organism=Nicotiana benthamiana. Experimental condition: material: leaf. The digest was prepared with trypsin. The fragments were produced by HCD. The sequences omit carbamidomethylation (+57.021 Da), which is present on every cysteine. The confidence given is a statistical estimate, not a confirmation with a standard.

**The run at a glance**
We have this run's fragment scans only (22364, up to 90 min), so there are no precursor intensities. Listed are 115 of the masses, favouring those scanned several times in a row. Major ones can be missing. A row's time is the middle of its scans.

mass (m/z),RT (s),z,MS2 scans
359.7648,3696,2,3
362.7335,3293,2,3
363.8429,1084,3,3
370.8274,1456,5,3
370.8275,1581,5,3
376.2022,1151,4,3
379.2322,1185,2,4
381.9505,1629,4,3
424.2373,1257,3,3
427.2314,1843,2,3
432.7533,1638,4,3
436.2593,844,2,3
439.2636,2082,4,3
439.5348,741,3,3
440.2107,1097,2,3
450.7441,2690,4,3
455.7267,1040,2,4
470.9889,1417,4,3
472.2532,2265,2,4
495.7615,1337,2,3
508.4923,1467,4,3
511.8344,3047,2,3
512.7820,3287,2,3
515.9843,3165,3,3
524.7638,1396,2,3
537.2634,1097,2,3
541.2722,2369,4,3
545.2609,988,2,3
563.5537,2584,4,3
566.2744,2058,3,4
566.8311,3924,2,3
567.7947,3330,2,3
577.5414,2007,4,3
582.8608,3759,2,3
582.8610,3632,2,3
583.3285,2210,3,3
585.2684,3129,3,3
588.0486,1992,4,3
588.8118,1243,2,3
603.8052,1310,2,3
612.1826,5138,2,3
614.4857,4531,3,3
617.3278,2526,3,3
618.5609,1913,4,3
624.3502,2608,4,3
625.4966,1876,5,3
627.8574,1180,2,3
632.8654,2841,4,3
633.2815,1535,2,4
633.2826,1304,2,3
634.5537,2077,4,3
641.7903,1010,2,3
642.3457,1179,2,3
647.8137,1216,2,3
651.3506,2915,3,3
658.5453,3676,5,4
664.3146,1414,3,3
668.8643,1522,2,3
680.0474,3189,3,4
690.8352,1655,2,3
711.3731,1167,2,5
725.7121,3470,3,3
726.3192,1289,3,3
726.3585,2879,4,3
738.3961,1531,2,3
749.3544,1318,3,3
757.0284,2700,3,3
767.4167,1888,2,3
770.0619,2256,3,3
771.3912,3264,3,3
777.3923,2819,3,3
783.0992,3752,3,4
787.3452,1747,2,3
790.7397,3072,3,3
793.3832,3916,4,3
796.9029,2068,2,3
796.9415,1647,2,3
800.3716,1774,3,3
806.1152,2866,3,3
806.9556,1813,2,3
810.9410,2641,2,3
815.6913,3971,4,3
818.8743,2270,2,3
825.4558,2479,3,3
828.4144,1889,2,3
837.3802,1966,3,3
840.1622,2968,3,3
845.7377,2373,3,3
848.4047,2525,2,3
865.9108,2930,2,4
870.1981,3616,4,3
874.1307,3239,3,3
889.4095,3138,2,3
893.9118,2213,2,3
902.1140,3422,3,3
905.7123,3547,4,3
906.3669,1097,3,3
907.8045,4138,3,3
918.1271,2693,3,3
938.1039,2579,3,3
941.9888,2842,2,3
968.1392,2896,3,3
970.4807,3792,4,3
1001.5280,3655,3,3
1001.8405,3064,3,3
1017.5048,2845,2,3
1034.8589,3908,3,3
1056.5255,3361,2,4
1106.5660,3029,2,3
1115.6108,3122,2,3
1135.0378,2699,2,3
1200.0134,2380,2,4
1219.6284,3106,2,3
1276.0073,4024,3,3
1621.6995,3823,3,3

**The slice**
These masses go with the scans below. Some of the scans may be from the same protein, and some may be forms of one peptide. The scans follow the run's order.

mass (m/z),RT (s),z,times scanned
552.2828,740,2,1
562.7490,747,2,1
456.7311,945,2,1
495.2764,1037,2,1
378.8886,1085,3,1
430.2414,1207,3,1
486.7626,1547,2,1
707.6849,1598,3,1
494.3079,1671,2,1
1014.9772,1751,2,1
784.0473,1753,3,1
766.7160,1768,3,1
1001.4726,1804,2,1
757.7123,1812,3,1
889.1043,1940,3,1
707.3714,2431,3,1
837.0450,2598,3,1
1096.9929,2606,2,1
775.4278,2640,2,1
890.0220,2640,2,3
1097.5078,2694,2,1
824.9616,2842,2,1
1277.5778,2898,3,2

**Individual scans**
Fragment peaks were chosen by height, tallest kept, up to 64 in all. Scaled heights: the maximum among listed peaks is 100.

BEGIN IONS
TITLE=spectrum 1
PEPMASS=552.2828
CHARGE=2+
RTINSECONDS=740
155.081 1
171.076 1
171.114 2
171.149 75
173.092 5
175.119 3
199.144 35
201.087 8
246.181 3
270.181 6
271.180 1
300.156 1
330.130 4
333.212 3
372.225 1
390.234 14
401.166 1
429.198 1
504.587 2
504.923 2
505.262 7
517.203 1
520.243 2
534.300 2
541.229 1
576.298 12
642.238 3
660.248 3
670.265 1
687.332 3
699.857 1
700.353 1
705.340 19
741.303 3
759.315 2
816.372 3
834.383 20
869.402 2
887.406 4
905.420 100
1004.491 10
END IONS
Assigned peaks: int VA (171.11) | a2 (171.15) | int AE-28 (173.09) | b2 (199.14) | int AE (201.09) | y2 (246.18) | b3 (270.18) | int VAE (300.16) | int AEE (330.13) | y3 (333.21) | y4-18 (372.23) | y4 (390.23) | int AEEA (401.17) | int VAEE (429.20) | y5 (505.26) | y6 (576.30) | y7-18 (687.33) | y7 (705.34) | y8-18 (816.37) | y8 (834.38) | y9-18 (887.41) | y9 (905.42) | y10 (1004.49)
Call: VVAEEADGSVK
Probability correct: 99%
Protein: Fasciclin-like arabinogalactan protein 17 (LOC104232249, A0A1U7XB65, Nicotiana sylvestris)

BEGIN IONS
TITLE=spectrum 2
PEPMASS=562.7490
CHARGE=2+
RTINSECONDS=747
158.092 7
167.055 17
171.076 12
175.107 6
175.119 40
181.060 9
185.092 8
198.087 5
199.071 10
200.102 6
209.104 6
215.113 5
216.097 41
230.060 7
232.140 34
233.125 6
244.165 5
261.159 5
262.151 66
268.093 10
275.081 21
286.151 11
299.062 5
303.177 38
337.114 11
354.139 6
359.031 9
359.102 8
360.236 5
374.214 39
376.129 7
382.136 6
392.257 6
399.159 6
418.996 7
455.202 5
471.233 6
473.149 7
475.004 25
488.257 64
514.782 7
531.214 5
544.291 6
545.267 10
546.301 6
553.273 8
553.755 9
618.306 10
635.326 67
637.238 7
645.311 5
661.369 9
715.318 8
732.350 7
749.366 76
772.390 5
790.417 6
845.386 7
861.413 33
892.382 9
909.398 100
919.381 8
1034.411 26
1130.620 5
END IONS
Assigned peaks: y1-17 (158.09) | y1 (175.12) | b2-18 (198.09) | b2-17 (199.07) | int AAG (200.10) | y2-17 (215.11) | b2 (216.10) | y2 (232.14) | int NC (275.08) | y3-17 (286.15) | y3 (303.18) | b3-17 (359.10) | y4 (374.21) | b3 (376.13) | y8^2+ (455.20) | y5-17 (471.23) | b4-17 (473.15) | y5 (488.26) | y6 (635.33) | b5 (637.24) | y7 (749.37) | y8 (909.40)
Call: TNCNFNAAGR
Probability correct: 99%
Protein: Osmotin (AP24, P14170, Nicotiana tabacum)

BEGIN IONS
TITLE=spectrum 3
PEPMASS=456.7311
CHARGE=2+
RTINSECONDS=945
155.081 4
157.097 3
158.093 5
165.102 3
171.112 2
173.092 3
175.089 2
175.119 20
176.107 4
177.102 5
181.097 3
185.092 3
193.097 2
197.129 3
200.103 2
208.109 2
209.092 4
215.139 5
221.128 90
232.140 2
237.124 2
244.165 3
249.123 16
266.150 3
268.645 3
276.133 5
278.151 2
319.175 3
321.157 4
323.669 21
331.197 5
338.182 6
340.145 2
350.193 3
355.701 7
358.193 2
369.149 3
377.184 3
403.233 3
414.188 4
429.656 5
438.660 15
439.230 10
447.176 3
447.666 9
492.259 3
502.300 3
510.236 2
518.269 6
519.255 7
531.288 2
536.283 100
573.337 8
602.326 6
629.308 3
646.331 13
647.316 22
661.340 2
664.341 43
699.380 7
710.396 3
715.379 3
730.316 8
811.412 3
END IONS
Assigned peaks: y1-17 (158.09) | y1 (175.12) | a2 (221.13) | b2 (249.12) | y4^2+ (268.65) | int FQ (276.13) | y2-17 (321.16) | y5-18^2+ (323.67) | y2 (338.18) | b3 (377.18) | y3 (439.23) | y4-18 (518.27) | y4-17 (519.26) | y4 (536.28) | y5-18 (646.33) | y5-17 (647.32) | y5 (664.34) | y6 (811.41)
Call: TFQPTYR
Probability correct: 98%
Protein: 28 kDa ribonucleoprotein, chloroplastic (P19682, Nicotiana sylvestris)

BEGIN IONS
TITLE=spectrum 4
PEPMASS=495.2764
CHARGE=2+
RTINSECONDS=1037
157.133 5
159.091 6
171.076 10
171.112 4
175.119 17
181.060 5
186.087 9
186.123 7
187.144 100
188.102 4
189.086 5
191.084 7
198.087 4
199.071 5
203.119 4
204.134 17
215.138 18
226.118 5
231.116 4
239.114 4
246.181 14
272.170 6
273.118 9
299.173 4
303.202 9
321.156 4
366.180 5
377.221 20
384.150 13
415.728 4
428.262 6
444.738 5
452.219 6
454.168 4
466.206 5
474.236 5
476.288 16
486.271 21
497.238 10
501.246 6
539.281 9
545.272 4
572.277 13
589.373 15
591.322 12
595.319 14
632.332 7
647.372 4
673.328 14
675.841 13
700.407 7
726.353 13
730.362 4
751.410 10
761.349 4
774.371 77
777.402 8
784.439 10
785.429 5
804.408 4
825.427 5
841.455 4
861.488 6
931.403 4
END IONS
Assigned peaks: a2 (188.10) | b2-18 (198.09) | b2-17 (199.07) | y2 (246.18) | b3 (273.12) | int GQL (299.17) | y3 (377.22) | b4-17 (384.15) | y4 (476.29) | parent-18^2+ (486.27) | b5-17 (497.24) | y5 (589.37) | b6-18 (595.32) | y6-17 (700.41) | b7-18 (726.35) | b8-18 (825.43) | y8 (861.49)
Call: QSGQLVMVK
Probability correct: 99%
Protein: HMG-Y-related protein A (LOC107765117, A0A1S3XHP5, Nicotiana tabacum)

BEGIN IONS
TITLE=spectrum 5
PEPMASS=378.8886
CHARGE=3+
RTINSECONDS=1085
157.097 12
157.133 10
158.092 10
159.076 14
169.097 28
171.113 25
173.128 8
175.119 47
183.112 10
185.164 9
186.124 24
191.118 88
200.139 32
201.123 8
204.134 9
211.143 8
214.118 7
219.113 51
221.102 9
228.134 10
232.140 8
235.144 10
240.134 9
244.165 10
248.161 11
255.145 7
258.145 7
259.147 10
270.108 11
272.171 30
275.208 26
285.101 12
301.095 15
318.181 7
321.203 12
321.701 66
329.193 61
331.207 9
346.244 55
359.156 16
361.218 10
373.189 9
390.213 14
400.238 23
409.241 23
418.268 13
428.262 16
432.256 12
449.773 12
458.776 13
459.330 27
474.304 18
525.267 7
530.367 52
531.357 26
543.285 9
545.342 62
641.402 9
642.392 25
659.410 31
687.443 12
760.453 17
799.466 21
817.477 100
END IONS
Assigned peaks: int VG (157.10) | int GT (159.08) | int AV (171.11) | a2 (191.12) | int AK (200.14) | b2 (219.11) | int AVG (228.13) | int VGT-18 (240.13) | int VGT (258.15) | y2 (275.21) | b3 (318.18) | y6-18^2+ (321.20) | y3 (346.24) | int GTEA (359.16) | y8-18^2+ (400.24) | y8^2+ (409.24) | y9-18^2+ (449.77) | y9^2+ (458.78) | y4 (459.33) | y5 (530.37) | y6-18 (641.40) | y6 (659.41) | y7 (760.45) | y8-18 (799.47) | y8 (817.48)
Call: FAVGTEAIAKK
Probability correct: 99%
Protein: Phosphoglycerate kinase, chloroplastic (Q42961, Nicotiana tabacum)

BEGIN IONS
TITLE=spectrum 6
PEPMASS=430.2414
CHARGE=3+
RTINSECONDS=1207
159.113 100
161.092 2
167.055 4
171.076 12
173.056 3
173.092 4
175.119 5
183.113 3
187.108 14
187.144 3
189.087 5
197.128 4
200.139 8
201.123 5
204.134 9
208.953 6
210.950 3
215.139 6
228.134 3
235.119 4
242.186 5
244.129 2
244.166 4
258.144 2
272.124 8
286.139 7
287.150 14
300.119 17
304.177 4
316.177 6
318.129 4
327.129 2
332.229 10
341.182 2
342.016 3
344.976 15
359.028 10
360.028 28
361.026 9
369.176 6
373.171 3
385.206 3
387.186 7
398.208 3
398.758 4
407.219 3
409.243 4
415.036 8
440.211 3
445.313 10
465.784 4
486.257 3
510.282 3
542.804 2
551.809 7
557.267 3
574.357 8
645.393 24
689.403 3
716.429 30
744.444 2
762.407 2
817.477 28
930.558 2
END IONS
Assigned peaks: a2 (159.11) | int GD (173.06) | int TA (173.09) | b2 (187.11) | int LT-28 (187.14) | int LT-18 (197.13) | y2 (204.13) | int LT (215.14) | int LK (242.19) | b3 (244.13) | int VGD (272.12) | int GDL (286.14) | y3 (332.23) | int TAAE (373.17) | int VGDL (385.21) | int GDLT (387.19) | y8^2+ (409.24) | y4 (445.31) | y9^2+ (465.78) | y11-18^2+ (542.80) | y11^2+ (551.81) | y5 (574.36) | y6 (645.39) | y7 (716.43) | y8 (817.48) | y9 (930.56)
Call: SVGDLTAAELKGK
Probability correct: 99%
Protein: Phosphoglycerate kinase, chloroplastic (Q42961, Nicotiana tabacum)

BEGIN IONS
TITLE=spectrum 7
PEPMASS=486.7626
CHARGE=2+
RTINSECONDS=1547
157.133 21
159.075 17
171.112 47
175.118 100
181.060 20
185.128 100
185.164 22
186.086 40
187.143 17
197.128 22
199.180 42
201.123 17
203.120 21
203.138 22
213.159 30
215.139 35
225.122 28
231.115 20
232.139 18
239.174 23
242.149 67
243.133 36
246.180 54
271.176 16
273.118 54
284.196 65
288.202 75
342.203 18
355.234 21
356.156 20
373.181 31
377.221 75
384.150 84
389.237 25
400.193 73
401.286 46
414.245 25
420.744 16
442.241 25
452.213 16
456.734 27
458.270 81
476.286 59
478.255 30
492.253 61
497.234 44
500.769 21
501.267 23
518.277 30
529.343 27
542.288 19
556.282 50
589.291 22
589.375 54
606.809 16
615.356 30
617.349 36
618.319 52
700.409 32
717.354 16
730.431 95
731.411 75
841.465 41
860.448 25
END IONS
Compared with scan 4, the neutral mass is about 17.03 Da lighter. Shared peaks include scan 4's y2, y3, y4 and y5.
Assigned peaks: b2-18 (181.06) | y2 (246.18) | a4 (356.16) | y3 (377.22) | b4 (384.15) | y4 (476.29) | parent-17^2+ (478.26) | b5 (497.23) | y5 (589.38) | y6-17 (700.41)
Call: (-17.03)-QSGQLVMVK
Probability correct: 95%
Protein: HMG-Y-related protein A (LOC107765117, A0A1S3XHP5, Nicotiana tabacum)

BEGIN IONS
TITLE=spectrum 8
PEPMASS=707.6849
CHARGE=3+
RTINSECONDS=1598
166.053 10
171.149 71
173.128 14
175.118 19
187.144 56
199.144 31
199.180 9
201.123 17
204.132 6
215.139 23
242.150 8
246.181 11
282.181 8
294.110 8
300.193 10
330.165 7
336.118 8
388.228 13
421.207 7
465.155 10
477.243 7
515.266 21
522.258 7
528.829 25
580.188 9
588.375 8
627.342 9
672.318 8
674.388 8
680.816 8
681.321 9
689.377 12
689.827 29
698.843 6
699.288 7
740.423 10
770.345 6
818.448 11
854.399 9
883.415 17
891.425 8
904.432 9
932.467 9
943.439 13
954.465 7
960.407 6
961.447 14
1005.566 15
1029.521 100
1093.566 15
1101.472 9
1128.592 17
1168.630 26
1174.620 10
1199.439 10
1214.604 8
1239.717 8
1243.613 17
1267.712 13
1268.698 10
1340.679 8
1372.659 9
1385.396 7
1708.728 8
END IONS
Assigned peaks: a2 (171.15) | b2 (199.14) | b3-18 (282.18) | b3 (300.19) | int TID (330.17) | int DGY (336.12) | y9^2+ (515.27) | y5 (588.38) | y15^2+ (854.40) | y8 (932.47) | y17^2+ (961.45) | y9 (1029.52) | y10 (1128.59) | y11 (1243.61) | y12 (1372.66)
Call: VVTIDGYEDVPDNDEKALK isolated at M+1
Probability correct: 99%
Protein: Actinidain (LOC104225040, A0A1U7W4Z0, Nicotiana sylvestris)

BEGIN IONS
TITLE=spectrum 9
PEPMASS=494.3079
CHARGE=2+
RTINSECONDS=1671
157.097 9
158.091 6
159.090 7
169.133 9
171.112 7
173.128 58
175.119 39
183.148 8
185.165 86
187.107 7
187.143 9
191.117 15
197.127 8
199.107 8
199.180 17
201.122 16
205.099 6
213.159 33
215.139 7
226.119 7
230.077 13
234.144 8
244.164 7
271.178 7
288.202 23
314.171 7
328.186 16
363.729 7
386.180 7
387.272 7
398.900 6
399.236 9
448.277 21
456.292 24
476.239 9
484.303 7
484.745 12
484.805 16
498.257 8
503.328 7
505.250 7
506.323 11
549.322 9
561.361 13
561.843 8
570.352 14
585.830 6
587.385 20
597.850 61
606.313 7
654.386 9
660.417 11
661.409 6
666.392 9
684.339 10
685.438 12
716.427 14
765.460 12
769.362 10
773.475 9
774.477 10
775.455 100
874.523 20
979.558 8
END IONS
Assigned peaks: a2 (185.17) | b2 (213.16) | int VDV (314.17) | b3 (328.19) | y4 (448.28) | y5 (561.36) | y7 (775.46) | y8 (874.52)
Call: IVDVISTLK
Probability correct: 98%
Protein: Pumilio homolog 24 (LOC104246378, A0A1U7YNT1, Nicotiana sylvestris)

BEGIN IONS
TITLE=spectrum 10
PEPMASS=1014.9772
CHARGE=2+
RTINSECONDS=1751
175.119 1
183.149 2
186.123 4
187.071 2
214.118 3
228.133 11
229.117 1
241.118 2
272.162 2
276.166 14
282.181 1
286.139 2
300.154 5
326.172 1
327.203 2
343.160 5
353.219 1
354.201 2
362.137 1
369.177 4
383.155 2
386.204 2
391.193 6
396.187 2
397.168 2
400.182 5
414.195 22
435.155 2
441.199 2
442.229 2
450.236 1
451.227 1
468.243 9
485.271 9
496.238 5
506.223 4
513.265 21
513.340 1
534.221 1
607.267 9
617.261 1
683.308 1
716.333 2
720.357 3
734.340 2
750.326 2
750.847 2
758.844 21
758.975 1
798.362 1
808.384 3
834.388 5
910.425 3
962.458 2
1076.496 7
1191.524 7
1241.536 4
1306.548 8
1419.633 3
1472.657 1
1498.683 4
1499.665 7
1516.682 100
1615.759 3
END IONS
Assigned peaks: y1 (175.12) | int NV-28 (186.12) | b2 (187.07) | int NV (214.12) | int LN (228.13) | int DL (229.12) | a3 (272.16) | y2 (276.17) | b3 (300.15) | int PLD (326.17) | int LNV (327.20) | int DLN (343.16) | a4 (386.20) | y3 (391.19) | b4-18 (396.19) | b4-17 (397.17) | b4 (414.20) | int PLDD (441.20) | int DLNV (442.23) | a5 (485.27) | b5-17 (496.24) | y4 (506.22) | b5 (513.27) | y5 (607.27) | y6 (720.36) | y13-17^2+ (750.33) | y13^2+ (758.84) | y14^2+ (808.38) | y7 (834.39) | y8 (962.46) | y9 (1076.50) | y10 (1191.52) | y11 (1306.55) | y12 (1419.63) | y13-18 (1498.68) | y13-17 (1499.67) | y13 (1516.68) | y14 (1615.76)
Call: ADLNVPLDDNQNITDDTR
Probability correct: 99%
Protein: Phosphoglycerate kinase, chloroplastic (Q42961, Nicotiana tabacum)

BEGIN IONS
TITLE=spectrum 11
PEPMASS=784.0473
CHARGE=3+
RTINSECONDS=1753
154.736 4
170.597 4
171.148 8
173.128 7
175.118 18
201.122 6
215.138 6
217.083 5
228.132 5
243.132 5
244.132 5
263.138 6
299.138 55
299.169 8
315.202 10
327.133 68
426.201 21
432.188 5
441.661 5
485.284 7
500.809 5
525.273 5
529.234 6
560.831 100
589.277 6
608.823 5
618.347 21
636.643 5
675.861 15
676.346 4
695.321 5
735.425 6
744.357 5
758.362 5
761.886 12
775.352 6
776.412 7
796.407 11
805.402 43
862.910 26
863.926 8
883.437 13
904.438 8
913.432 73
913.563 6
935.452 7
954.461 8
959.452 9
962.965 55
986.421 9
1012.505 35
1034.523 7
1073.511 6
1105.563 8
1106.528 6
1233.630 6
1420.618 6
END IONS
Assigned peaks: int VT-28 (173.13) | y1 (175.12) | int VT (201.12) | int TL (215.14) | int TD (217.08) | int IN (228.13) | int YV (263.14) | a2 (299.14) | b2 (327.13) | b3 (426.20) | b4 (525.27) | y10^2+ (560.83) | y11^2+ (618.35) | y12^2+ (675.86) | y14^2+ (761.89) | y15^2+ (805.40) | y16^2+ (862.91) | y17-18^2+ (904.44) | y17^2+ (913.43) | y18-17^2+ (954.46) | y18^2+ (962.97) | y19^2+ (1012.51)
Call: YYVVTDSGDDDPINPRPGTLR
Probability correct: 99%
Protein: Pectate lyase (LOC104245827, A0A1U7Y6Q8, Nicotiana sylvestris)

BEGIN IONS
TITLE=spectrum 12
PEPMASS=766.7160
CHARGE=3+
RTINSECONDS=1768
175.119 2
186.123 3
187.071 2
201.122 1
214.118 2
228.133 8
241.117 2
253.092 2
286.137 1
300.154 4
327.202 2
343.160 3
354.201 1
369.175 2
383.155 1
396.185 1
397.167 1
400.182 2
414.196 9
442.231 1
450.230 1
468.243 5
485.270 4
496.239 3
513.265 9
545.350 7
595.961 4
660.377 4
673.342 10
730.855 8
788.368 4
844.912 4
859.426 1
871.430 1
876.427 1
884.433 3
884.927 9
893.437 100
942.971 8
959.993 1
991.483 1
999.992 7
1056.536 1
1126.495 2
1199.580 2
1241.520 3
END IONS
Relative to scan 10, this peptide measures about 269.19 Da heavier. Recurring here: scan 10's b2, b3, b4, b5 and y1. Shifted by that mass, divided by the ion's charge: scan 10's y2 to 545.35 (y4 here), y3 to 660.38 (y5 here), y13^2+ to 893.44 (y15^2+ here), y14^2+ to 942.97 (y16^2+ here).
Assigned peaks: y1 (175.12) | int NV-28 (186.12) | b2 (187.07) | int NV (214.12) | int LN (228.13) | b3 (300.15) | int LNV (327.20) | int DLN (343.16) | b4-18 (396.19) | b4-17 (397.17) | b4 (414.20) | int DLNV (442.23) | a5 (485.27) | b5-17 (496.24) | b5 (513.27) | y4 (545.35) | y5 (660.38) | y11^2+ (673.34) | y12^2+ (730.86) | y13^2+ (788.37) | y14^2+ (844.91) | y7-17 (859.43) | y15-18^2+ (884.43) | y15-17^2+ (884.93) | y15^2+ (893.44) | y16^2+ (942.97) | y17-17^2+ (991.48) | y17^2+ (999.99) | y18^2+ (1056.54)
Call: ADLNVPLDDNQNITDDTRIR
Probability correct: 99%
Protein: Phosphoglycerate kinase, chloroplastic (Q42961, Nicotiana tabacum)

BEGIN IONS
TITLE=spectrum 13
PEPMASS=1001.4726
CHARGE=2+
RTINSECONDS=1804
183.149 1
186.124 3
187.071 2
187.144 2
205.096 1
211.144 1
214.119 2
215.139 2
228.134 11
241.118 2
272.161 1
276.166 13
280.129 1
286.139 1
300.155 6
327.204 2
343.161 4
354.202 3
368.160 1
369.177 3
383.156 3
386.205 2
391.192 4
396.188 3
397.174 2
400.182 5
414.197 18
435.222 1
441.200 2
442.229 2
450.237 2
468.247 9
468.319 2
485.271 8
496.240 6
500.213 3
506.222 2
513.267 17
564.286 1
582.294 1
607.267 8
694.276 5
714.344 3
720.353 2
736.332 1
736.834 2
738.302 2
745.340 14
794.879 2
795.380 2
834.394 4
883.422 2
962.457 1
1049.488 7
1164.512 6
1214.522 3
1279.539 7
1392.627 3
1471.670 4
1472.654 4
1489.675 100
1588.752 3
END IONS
Assigned peaks: int PL-28 (183.15) | int NV-28 (186.12) | b2 (187.07) | int IT-28 (187.14) | int PL (211.14) | int NV (214.12) | int IT (215.14) | int LN (228.13) | a3 (272.16) | y2 (276.17) | b3 (300.16) | int LNV (327.20) | int DLN (343.16) | a4 (386.21) | y3 (391.19) | b4-18 (396.19) | b4-17 (397.17) | b4 (414.20) | int PLDD (441.20) | int DLNV (442.23) | a5 (485.27) | b5-17 (496.24) | y4 (506.22) | b5 (513.27) | y5 (607.27) | y6 (720.35) | y13-18^2+ (736.33) | y13-17^2+ (736.83) | y13^2+ (745.34) | y14^2+ (794.88) | y14^2+ M+1 (795.38) | y7 (834.39) | y8 (962.46) | y9 (1049.49) | y10 (1164.51) | y11 (1279.54) | y12 (1392.63) | y13-18 (1471.67) | y13-17 (1472.65) | y13 (1489.68) | y14 (1588.75)
Call: ADLNVPLDDSQNITDDTR
Probability correct: 99%
Protein: a variant or close relative of Phosphoglycerate kinase, chloroplastic (Q42961, Nicotiana tabacum)

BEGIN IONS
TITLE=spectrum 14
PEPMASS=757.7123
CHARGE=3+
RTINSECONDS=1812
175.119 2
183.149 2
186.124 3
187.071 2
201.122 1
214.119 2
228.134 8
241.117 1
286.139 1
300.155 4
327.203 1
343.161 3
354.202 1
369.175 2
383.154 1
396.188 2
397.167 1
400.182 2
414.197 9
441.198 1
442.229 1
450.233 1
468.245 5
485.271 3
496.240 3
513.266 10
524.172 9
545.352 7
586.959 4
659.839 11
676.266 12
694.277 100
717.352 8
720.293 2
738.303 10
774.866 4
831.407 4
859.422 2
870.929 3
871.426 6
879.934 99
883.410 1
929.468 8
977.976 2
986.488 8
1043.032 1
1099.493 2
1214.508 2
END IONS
Compared with scan 13, this peptide measures about 269.18 Da heavier. Recurring here: scan 13's b2, b3, b4 and b5. Shifted by that mass, divided by the ion's charge: scan 13's y2 to 545.35 (y4 here), y13^2+ to 879.93 (y15^2+ here), y14^2+ to 929.47 (y16^2+ here).
Assigned peaks: y1 (175.12) | int NV-28 (186.12) | b2 (187.07) | int NV (214.12) | int LN (228.13) | b3 (300.16) | int LNV (327.20) | int DLN (343.16) | b4-18 (396.19) | b4-17 (397.17) | b4 (414.20) | int PLDD (441.20) | int DLNV (442.23) | a5 (485.27) | b5-17 (496.24) | b5 (513.27) | y4 (545.35) | y11^2+ (659.84) | y12^2+ (717.35) | y13^2+ (774.87) | y14^2+ (831.41) | y7-17 (859.42) | y15-18^2+ (870.93) | y15-17^2+ (871.43) | y15^2+ (879.93) | y16^2+ (929.47) | y17-17^2+ (977.98) | y17^2+ (986.49) | y18^2+ (1043.03)
Call: ADLNVPLDDSQNITDDTRIR
Probability correct: 99%
Protein: a variant or close relative of Phosphoglycerate kinase, chloroplastic (Q42961, Nicotiana tabacum)

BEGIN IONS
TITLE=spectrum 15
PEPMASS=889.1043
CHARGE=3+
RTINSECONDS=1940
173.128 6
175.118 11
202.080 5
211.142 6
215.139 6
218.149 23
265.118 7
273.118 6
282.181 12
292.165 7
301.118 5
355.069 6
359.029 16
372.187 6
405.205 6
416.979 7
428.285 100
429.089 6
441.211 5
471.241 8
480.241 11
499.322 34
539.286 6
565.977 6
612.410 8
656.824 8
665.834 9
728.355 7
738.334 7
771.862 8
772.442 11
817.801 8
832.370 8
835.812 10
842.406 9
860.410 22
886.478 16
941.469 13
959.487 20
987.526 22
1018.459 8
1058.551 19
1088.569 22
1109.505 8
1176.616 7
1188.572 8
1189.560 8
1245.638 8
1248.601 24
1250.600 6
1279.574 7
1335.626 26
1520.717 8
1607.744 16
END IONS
Assigned peaks: int SN (202.08) | int PL (211.14) | y2 (218.15) | a2 (265.12) | int SNA (273.12) | int LAP (282.18) | int YK (292.17) | int VSNA (372.19) | y4 (428.29) | b8-18^2+ (471.24) | b8^2+ (480.24) | y5 (499.32) | y6 (612.41) | b12-18^2+ (656.82) | b12^2+ (665.83) | b6-18 (728.36) | y7 (772.44) | b7-18 (842.41) | b7 (860.41) | y8 (886.48) | b8-18 (941.47) | b8 (959.49) | y9 (987.53) | b9 (1058.55) | y10 (1088.57) | y11 (1248.60) | y12 (1335.63) | y14 (1520.72) | y15 (1607.74)
Call: EYKPDLNVVSNASCTTNCLAPLAK
Probability correct: 99%
Protein: Glyceraldehyde-3-phosphate dehydrogenase (LOC104239159, A0A1U7XQW1, Nicotiana sylvestris)

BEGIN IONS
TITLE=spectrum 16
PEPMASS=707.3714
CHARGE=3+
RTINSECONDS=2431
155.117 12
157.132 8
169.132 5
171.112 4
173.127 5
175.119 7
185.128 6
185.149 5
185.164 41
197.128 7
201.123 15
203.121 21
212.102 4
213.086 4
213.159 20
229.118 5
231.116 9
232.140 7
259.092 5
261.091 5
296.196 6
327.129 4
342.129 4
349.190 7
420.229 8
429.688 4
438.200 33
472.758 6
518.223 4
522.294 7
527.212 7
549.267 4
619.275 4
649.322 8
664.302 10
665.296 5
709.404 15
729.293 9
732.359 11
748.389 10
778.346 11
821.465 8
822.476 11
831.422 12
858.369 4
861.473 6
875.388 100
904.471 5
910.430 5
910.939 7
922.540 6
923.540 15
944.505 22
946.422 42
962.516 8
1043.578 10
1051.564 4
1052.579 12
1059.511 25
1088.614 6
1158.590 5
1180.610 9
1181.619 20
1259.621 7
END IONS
Assigned peaks: int LA-28 (157.13) | int LA (185.13) | a2 (185.16) | y2-17 (201.12) | int PN (212.10) | b2 (213.16) | int PND (327.13) | y3 (349.19) | y4 (420.23) | y8-17^2+ (429.69) | y8^2+ (438.20) | int PNDEA (527.21) | y5 (549.27) | b6 (649.32) | y6 (664.30) | b7 (748.39) | y7 (778.35) | y8-17 (858.37) | b8 (861.47) | y8 (875.39) | b9-18 (944.51) | y9 (946.42) | b9 (962.52) | b10-18 (1043.58) | y10 (1059.51) | y11 (1158.59) | y12 (1259.62)
Call: LVSEGYVLTVLAPNDEAMAK
Probability correct: 99%
Protein: Fasciclin-like arabinogalactan protein 17 (LOC104232249, A0A1U7XB65, Nicotiana sylvestris)

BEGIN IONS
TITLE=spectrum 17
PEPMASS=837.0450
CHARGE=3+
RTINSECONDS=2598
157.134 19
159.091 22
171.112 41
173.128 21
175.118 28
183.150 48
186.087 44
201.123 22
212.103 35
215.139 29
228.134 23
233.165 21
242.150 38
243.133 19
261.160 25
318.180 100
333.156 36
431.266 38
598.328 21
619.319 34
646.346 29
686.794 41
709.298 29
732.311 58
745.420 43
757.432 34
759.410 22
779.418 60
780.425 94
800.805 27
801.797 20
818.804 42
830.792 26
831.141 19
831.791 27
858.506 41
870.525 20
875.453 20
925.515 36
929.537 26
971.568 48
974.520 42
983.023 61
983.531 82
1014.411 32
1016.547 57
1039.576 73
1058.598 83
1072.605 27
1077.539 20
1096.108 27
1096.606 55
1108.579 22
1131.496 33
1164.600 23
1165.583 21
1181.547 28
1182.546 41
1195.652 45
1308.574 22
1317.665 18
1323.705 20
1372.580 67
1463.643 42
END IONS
Assigned peaks: b2 (186.09) | b3 (333.16) | y13^2+ (686.79) | y7 (709.30) | b7 (759.41) | y10 (1014.41) | y13-64 (1308.57) | y13 (1372.58)
Call: ANFLEALQSYPNFGTM(+15.99)GSTDDSK
Probability correct: 90%
Protein: chitinase (LOC104227256, A0A1U7WGJ2, Nicotiana sylvestris)
Probably mixed in: GLFIIDKEGVIQHSTINNLAIGR, 3+, precursor 836.80. Ions: b2 (171.11) | y1 (175.12) | b4 (431.27) | y7 (757.43) | y8 (870.53) | y9 (971.57) | y10 (1058.60) | b10 (1072.61)

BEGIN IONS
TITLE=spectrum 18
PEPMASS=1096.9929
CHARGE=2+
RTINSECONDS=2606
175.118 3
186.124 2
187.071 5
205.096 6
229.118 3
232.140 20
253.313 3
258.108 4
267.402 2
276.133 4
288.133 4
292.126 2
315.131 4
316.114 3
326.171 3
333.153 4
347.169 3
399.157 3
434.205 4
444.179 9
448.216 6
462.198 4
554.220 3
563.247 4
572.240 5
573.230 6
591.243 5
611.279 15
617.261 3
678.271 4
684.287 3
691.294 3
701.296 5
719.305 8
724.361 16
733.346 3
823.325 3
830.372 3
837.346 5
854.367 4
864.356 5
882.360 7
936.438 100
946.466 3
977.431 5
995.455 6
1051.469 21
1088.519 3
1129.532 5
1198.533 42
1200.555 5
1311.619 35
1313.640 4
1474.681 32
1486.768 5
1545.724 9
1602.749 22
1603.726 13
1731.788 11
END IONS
Assigned peaks: y1 (175.12) | int GE (187.07) | b2 (205.10) | int DI (229.12) | y2 (232.14) | int AGE (258.11) | b3 (276.13) | int GAGE (315.13) | int GEE (316.11) | int PDI (326.17) | b4 (333.15) | y3 (347.17) | a5 (434.21) | y4 (448.22) | b5 (462.20) | a6 (563.25) | b6-18 (573.23) | b6 (591.24) | y5 (611.28) | b8-18 (701.30) | b8 (719.31) | y6 (724.36) | a9 (854.37) | b9-18 (864.36) | b9 (882.36) | y8 (936.44) | b10-18 (977.43) | b10 (995.46) | y9 (1051.47) | y10 (1198.53) | y11 (1311.62) | y12 (1474.68) | y13 (1545.72) | y14 (1602.75) | y15 (1731.79)
Call: FGAGEEGAYLFDPDIYTDGR
Probability correct: 99%
Protein: Fasciclin-like arabinogalactan protein 17 (LOC104232249, A0A1U7XB65, Nicotiana sylvestris)

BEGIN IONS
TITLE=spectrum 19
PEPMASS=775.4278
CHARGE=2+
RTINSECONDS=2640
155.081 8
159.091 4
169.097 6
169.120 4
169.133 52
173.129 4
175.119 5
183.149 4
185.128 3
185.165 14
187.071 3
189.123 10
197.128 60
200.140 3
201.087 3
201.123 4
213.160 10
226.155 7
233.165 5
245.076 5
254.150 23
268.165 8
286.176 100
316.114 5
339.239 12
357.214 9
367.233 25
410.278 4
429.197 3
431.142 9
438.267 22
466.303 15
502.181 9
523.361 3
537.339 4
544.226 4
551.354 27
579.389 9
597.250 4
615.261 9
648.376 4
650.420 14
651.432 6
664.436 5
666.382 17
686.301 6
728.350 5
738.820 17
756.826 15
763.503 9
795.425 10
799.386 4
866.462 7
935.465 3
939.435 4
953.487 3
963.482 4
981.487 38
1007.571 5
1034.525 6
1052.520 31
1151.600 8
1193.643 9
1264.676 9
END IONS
Assigned peaks: a2 (185.17) | y2 (189.12) | b2 (213.16) | int PGV (254.15) | y3-18 (268.17) | y3 (286.18) | int DEA (316.11) | a4 (339.24) | y4 (357.21) | b4 (367.23) | int ALDE (429.20) | int DEAD (431.14) | int PGVIA (438.27) | b5 (466.30) | int PGVIAL (551.35) | b6 (579.39) | b7 (650.42) | b8 (763.50) | b10 (1007.57) | b12 (1193.64) | b13 (1264.68)
Call: VLPGVIALDEADAPVA
Probability correct: 99%
Protein: Phosphoglycerate kinase, chloroplastic (Q42961, Nicotiana tabacum)

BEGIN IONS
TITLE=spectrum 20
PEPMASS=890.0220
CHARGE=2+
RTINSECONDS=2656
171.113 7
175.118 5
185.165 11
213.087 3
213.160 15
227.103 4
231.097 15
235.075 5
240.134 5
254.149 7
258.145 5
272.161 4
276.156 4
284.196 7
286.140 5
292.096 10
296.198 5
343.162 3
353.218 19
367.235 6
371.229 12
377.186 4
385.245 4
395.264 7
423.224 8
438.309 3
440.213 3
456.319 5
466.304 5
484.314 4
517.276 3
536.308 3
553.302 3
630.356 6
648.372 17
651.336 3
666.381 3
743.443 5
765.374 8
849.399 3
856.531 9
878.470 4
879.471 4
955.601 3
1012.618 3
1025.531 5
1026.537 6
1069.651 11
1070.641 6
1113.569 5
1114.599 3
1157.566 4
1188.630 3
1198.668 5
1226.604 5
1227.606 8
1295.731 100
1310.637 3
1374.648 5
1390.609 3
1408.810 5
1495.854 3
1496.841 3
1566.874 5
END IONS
Assigned peaks: int VA (171.11) | y1 (175.12) | a2 (185.17) | b2 (213.16) | int PE (227.10) | int VAS-18 (240.13) | int ASL-18 (254.15) | int VAS (258.15) | int ASL (272.16) | b3 (284.20) | int ENV (343.16) | b4-18 (353.22) | b4 (371.23) | int PEGGV (440.21) | a5 (456.32) | b5-18 (466.30) | b5 (484.31) | y4 (517.28) | int PEGGVL (553.30) | y5 (630.36) | y12^2+ (648.37) | y6 (743.44) | y7 (856.53) | y8 (955.60) | y9 (1012.62) | y10 (1069.65) | y11 (1198.67) | y12 (1295.73) | y13 (1408.81) | y14 (1495.85) | y15 (1566.87)
Call: LVASLPEGGVLLLENVR
Probability correct: 99%
Protein: Phosphoglycerate kinase, chloroplastic (Q42961, Nicotiana tabacum)

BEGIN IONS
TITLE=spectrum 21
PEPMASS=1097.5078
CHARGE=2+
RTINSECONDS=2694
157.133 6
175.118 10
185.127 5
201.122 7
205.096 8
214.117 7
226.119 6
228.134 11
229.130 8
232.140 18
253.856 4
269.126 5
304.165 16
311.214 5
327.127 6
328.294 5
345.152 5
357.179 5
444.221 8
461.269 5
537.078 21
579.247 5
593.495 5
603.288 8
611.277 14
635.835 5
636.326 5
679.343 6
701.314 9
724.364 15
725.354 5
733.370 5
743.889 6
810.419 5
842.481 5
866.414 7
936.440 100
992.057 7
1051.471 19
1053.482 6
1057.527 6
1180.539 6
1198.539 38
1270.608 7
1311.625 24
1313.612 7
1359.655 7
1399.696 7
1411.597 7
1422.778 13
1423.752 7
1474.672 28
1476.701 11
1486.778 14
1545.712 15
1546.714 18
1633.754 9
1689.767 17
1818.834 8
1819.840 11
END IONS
Assigned peaks: y1 (175.12) | b2 (205.10) | int GVA (228.13) | y2 (232.14) | b3 (304.17) | y5 (611.28) | b8-18 (701.31) | y6 (724.36) | y8 (936.44) | y9 (1051.47) | y10-18 (1180.54) | y10 (1198.54) | y11 (1311.63) | y12 (1474.67) | y13 (1545.71) | y13 M+1 (1546.71) | y15 (1689.77) | y16 (1818.83) | y16 M+1 (1819.84)
Call: FGVAEGSAYLFDPDIYTDGR isolated at M+1
Probability correct: 99%
Protein: a variant or close relative of Fasciclin-like arabinogalactan protein 17 (LOC104232249, A0A1U7XB65, Nicotiana sylvestris)

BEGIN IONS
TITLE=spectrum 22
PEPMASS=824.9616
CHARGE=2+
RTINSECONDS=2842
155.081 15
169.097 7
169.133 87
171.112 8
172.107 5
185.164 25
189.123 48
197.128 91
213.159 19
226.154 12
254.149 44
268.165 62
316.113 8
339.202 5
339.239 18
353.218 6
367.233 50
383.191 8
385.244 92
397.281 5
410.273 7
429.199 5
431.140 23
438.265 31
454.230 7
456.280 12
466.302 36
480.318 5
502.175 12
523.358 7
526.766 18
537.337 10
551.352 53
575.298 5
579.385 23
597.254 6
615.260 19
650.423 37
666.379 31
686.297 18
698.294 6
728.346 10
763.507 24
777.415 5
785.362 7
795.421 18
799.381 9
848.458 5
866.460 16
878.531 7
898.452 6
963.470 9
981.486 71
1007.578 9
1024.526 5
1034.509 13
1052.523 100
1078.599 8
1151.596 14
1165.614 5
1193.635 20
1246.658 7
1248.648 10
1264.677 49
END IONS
Against scan 19, this peptide measures about 99.07 Da heavier. The peaks in common include scan 19's b4, b5, b6, b7, b8, b10, b12 and b13. Moved by the same mass: that scan's y3 to 385.24 (y4 here), y4 to 456.28 (y5 here).
Assigned peaks: int PG (155.08) | int AP (169.10) | int PV-28 (169.13) | y2-18 (171.11) | a2 (185.16) | y2 (189.12) | int PV (197.13) | b2 (213.16) | int PGV (254.15) | int LPG (268.17) | int DEA (316.11) | int APVA (339.20) | a4 (339.24) | b4 (367.23) | int DAPV (383.19) | y4 (385.24) | int VIAL (397.28) | int ALDE (429.20) | int DEAD (431.14) | y5 (456.28) | b5 (466.30) | int PGVIAL (551.35) | b6 (579.39) | b7 (650.42) | b8 (763.51) | b9 (878.53) | y10-18 (981.49) | b10 (1007.58) | y11-18 (1052.52) | y12-18 (1165.61) | b12 (1193.64) | b13-18 (1246.66) | b13 (1264.68)
Call: VLPGVIALDEADAPVAV
Probability correct: 99%
Protein: Phosphoglycerate kinase, chloroplastic (Q42961, Nicotiana tabacum)

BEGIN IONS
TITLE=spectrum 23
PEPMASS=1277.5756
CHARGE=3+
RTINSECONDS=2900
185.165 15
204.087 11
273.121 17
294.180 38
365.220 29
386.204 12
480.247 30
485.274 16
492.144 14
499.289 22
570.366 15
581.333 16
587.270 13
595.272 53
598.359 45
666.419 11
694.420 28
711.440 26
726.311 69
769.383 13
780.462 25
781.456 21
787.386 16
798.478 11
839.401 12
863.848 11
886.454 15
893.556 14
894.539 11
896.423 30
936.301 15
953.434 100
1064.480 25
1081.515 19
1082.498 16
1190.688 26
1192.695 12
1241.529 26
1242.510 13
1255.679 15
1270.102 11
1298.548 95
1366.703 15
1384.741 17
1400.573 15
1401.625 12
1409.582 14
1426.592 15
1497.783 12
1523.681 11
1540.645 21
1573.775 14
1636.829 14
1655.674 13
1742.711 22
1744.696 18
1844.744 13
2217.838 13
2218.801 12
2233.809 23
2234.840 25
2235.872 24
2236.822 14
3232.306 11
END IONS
Assigned peaks: a2 (185.17) | int TGN (273.12) | y2 (294.18) | y3 (365.22) | int TGNL (386.20) | y4 (480.25) | b5 (485.27) | b6-17 (581.33) | y5 (595.27) | b6 (598.36) | b7-17 (694.42) | b7 (711.44) | y6 (726.31) | b8-18 (780.46) | b8-17 (781.46) | b8 (798.48) | y7 (839.40) | b9-18 (893.56) | b9-17 (894.54) | y8 (896.42) | y9 (953.43) | y10-17 (1064.48) | y10 (1081.52) | y11 (1241.53) | b12 (1255.68) | y12 (1298.55) | b13-18 (1366.70) | b13 (1384.74) | y13-17 (1409.58) | y13 (1426.59) | y14 (1540.65) | y15 (1655.67) | y16 (1742.71) | y20 (2233.81)
Call: IVTGNLISLSEQELVDCDTSDNQGCQGGLMDDAFK isolated at M+1
Probability correct: 98%
Protein: Actinidain (LOC104225040, A0A1U7W4Z0, Nicotiana sylvestris)

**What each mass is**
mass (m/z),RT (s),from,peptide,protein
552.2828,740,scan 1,VVAEEADGSVK,Fasciclin-like arabinogalactan protein 17 (A0A1U7XB65)
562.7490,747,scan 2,TNCNFNAAGR,AP24
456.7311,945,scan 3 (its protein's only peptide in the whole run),TFQPTYR,"28 kDa ribonucleoprotein, chloroplastic (P19682) (rests on one peptide)"
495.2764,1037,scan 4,QSGQLVMVK,HMG-Y-related protein A (A0A1S3XHP5)
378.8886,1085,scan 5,FAVGTEAIAKK,"Phosphoglycerate kinase, chloroplastic (Q42961)"
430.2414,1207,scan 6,SVGDLTAAELKGK,"Phosphoglycerate kinase, chloroplastic (Q42961)"
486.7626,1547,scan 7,(-17.03)-QSGQLVMVK,HMG-Y-related protein A (A0A1S3XHP5)
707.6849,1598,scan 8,VVTIDGYEDVPDNDEKALK isolated at M+1,Actinidain (A0A1U7W4Z0)
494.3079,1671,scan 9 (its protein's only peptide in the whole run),IVDVISTLK,Pumilio homolog 24 (A0A1U7YNT1) (rests on one peptide)
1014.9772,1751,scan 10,ADLNVPLDDNQNITDDTR,"Phosphoglycerate kinase, chloroplastic (Q42961)"
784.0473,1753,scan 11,YYVVTDSGDDDPINPRPGTLR,Pectate lyase (A0A1U7Y6Q8)
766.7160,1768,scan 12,ADLNVPLDDNQNITDDTRIR,"Phosphoglycerate kinase, chloroplastic (Q42961)"
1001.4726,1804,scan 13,ADLNVPLDDSQNITDDTR,"a variant or close relative of Phosphoglycerate kinase, chloroplastic (Q42961)"
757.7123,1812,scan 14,ADLNVPLDDSQNITDDTRIR,"a variant or close relative of Phosphoglycerate kinase, chloroplastic (Q42961)"
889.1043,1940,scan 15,EYKPDLNVVSNASCTTNCLAPLAK,Glyceraldehyde-3-phosphate dehydrogenase (A0A1U7XQW1)
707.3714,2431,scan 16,LVSEGYVLTVLAPNDEAMAK,Fasciclin-like arabinogalactan protein 17 (A0A1U7XB65)
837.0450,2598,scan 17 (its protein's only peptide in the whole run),ANFLEALQSYPNFGTM(+15.99)GSTDDSK,chitinase (A0A1U7WGJ2) (rests on one peptide)
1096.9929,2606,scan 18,FGAGEEGAYLFDPDIYTDGR,Fasciclin-like arabinogalactan protein 17 (A0A1U7XB65)
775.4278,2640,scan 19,VLPGVIALDEADAPVA,"Phosphoglycerate kinase, chloroplastic (Q42961)"
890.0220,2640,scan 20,LVASLPEGGVLLLENVR,"Phosphoglycerate kinase, chloroplastic (Q42961)"
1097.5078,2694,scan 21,FGVAEGSAYLFDPDIYTDGR isolated at M+1,a variant or close relative of Fasciclin-like arabinogalactan protein 17 (A0A1U7XB65)
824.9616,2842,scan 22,VLPGVIALDEADAPVAV,"Phosphoglycerate kinase, chloroplastic (Q42961)"
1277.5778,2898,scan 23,IVTGNLISLSEQELVDCDTSDNQGCQGGLMDDAFK isolated at M+1,Actinidain (A0A1U7W4Z0)

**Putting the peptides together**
- Scans 1, 16, 18 and 21: 4 peptides of Fasciclin-like arabinogalactan protein 17 (LOC104232249, A0A1U7XB65, Nicotiana sylvestris) or of its close relatives.
- Scans 5, 6, 10, 12, 13, 14, 19, 20 and 22: 9 peptides of Phosphoglycerate kinase, chloroplastic (Q42961, Nicotiana tabacum) or of its close relatives.
- Scans 8 and 23: 2 peptides of Actinidain (LOC104225040, A0A1U7W4Z0, Nicotiana sylvestris). These scans cover residues 184-218 and 250-268 of its 473 residues.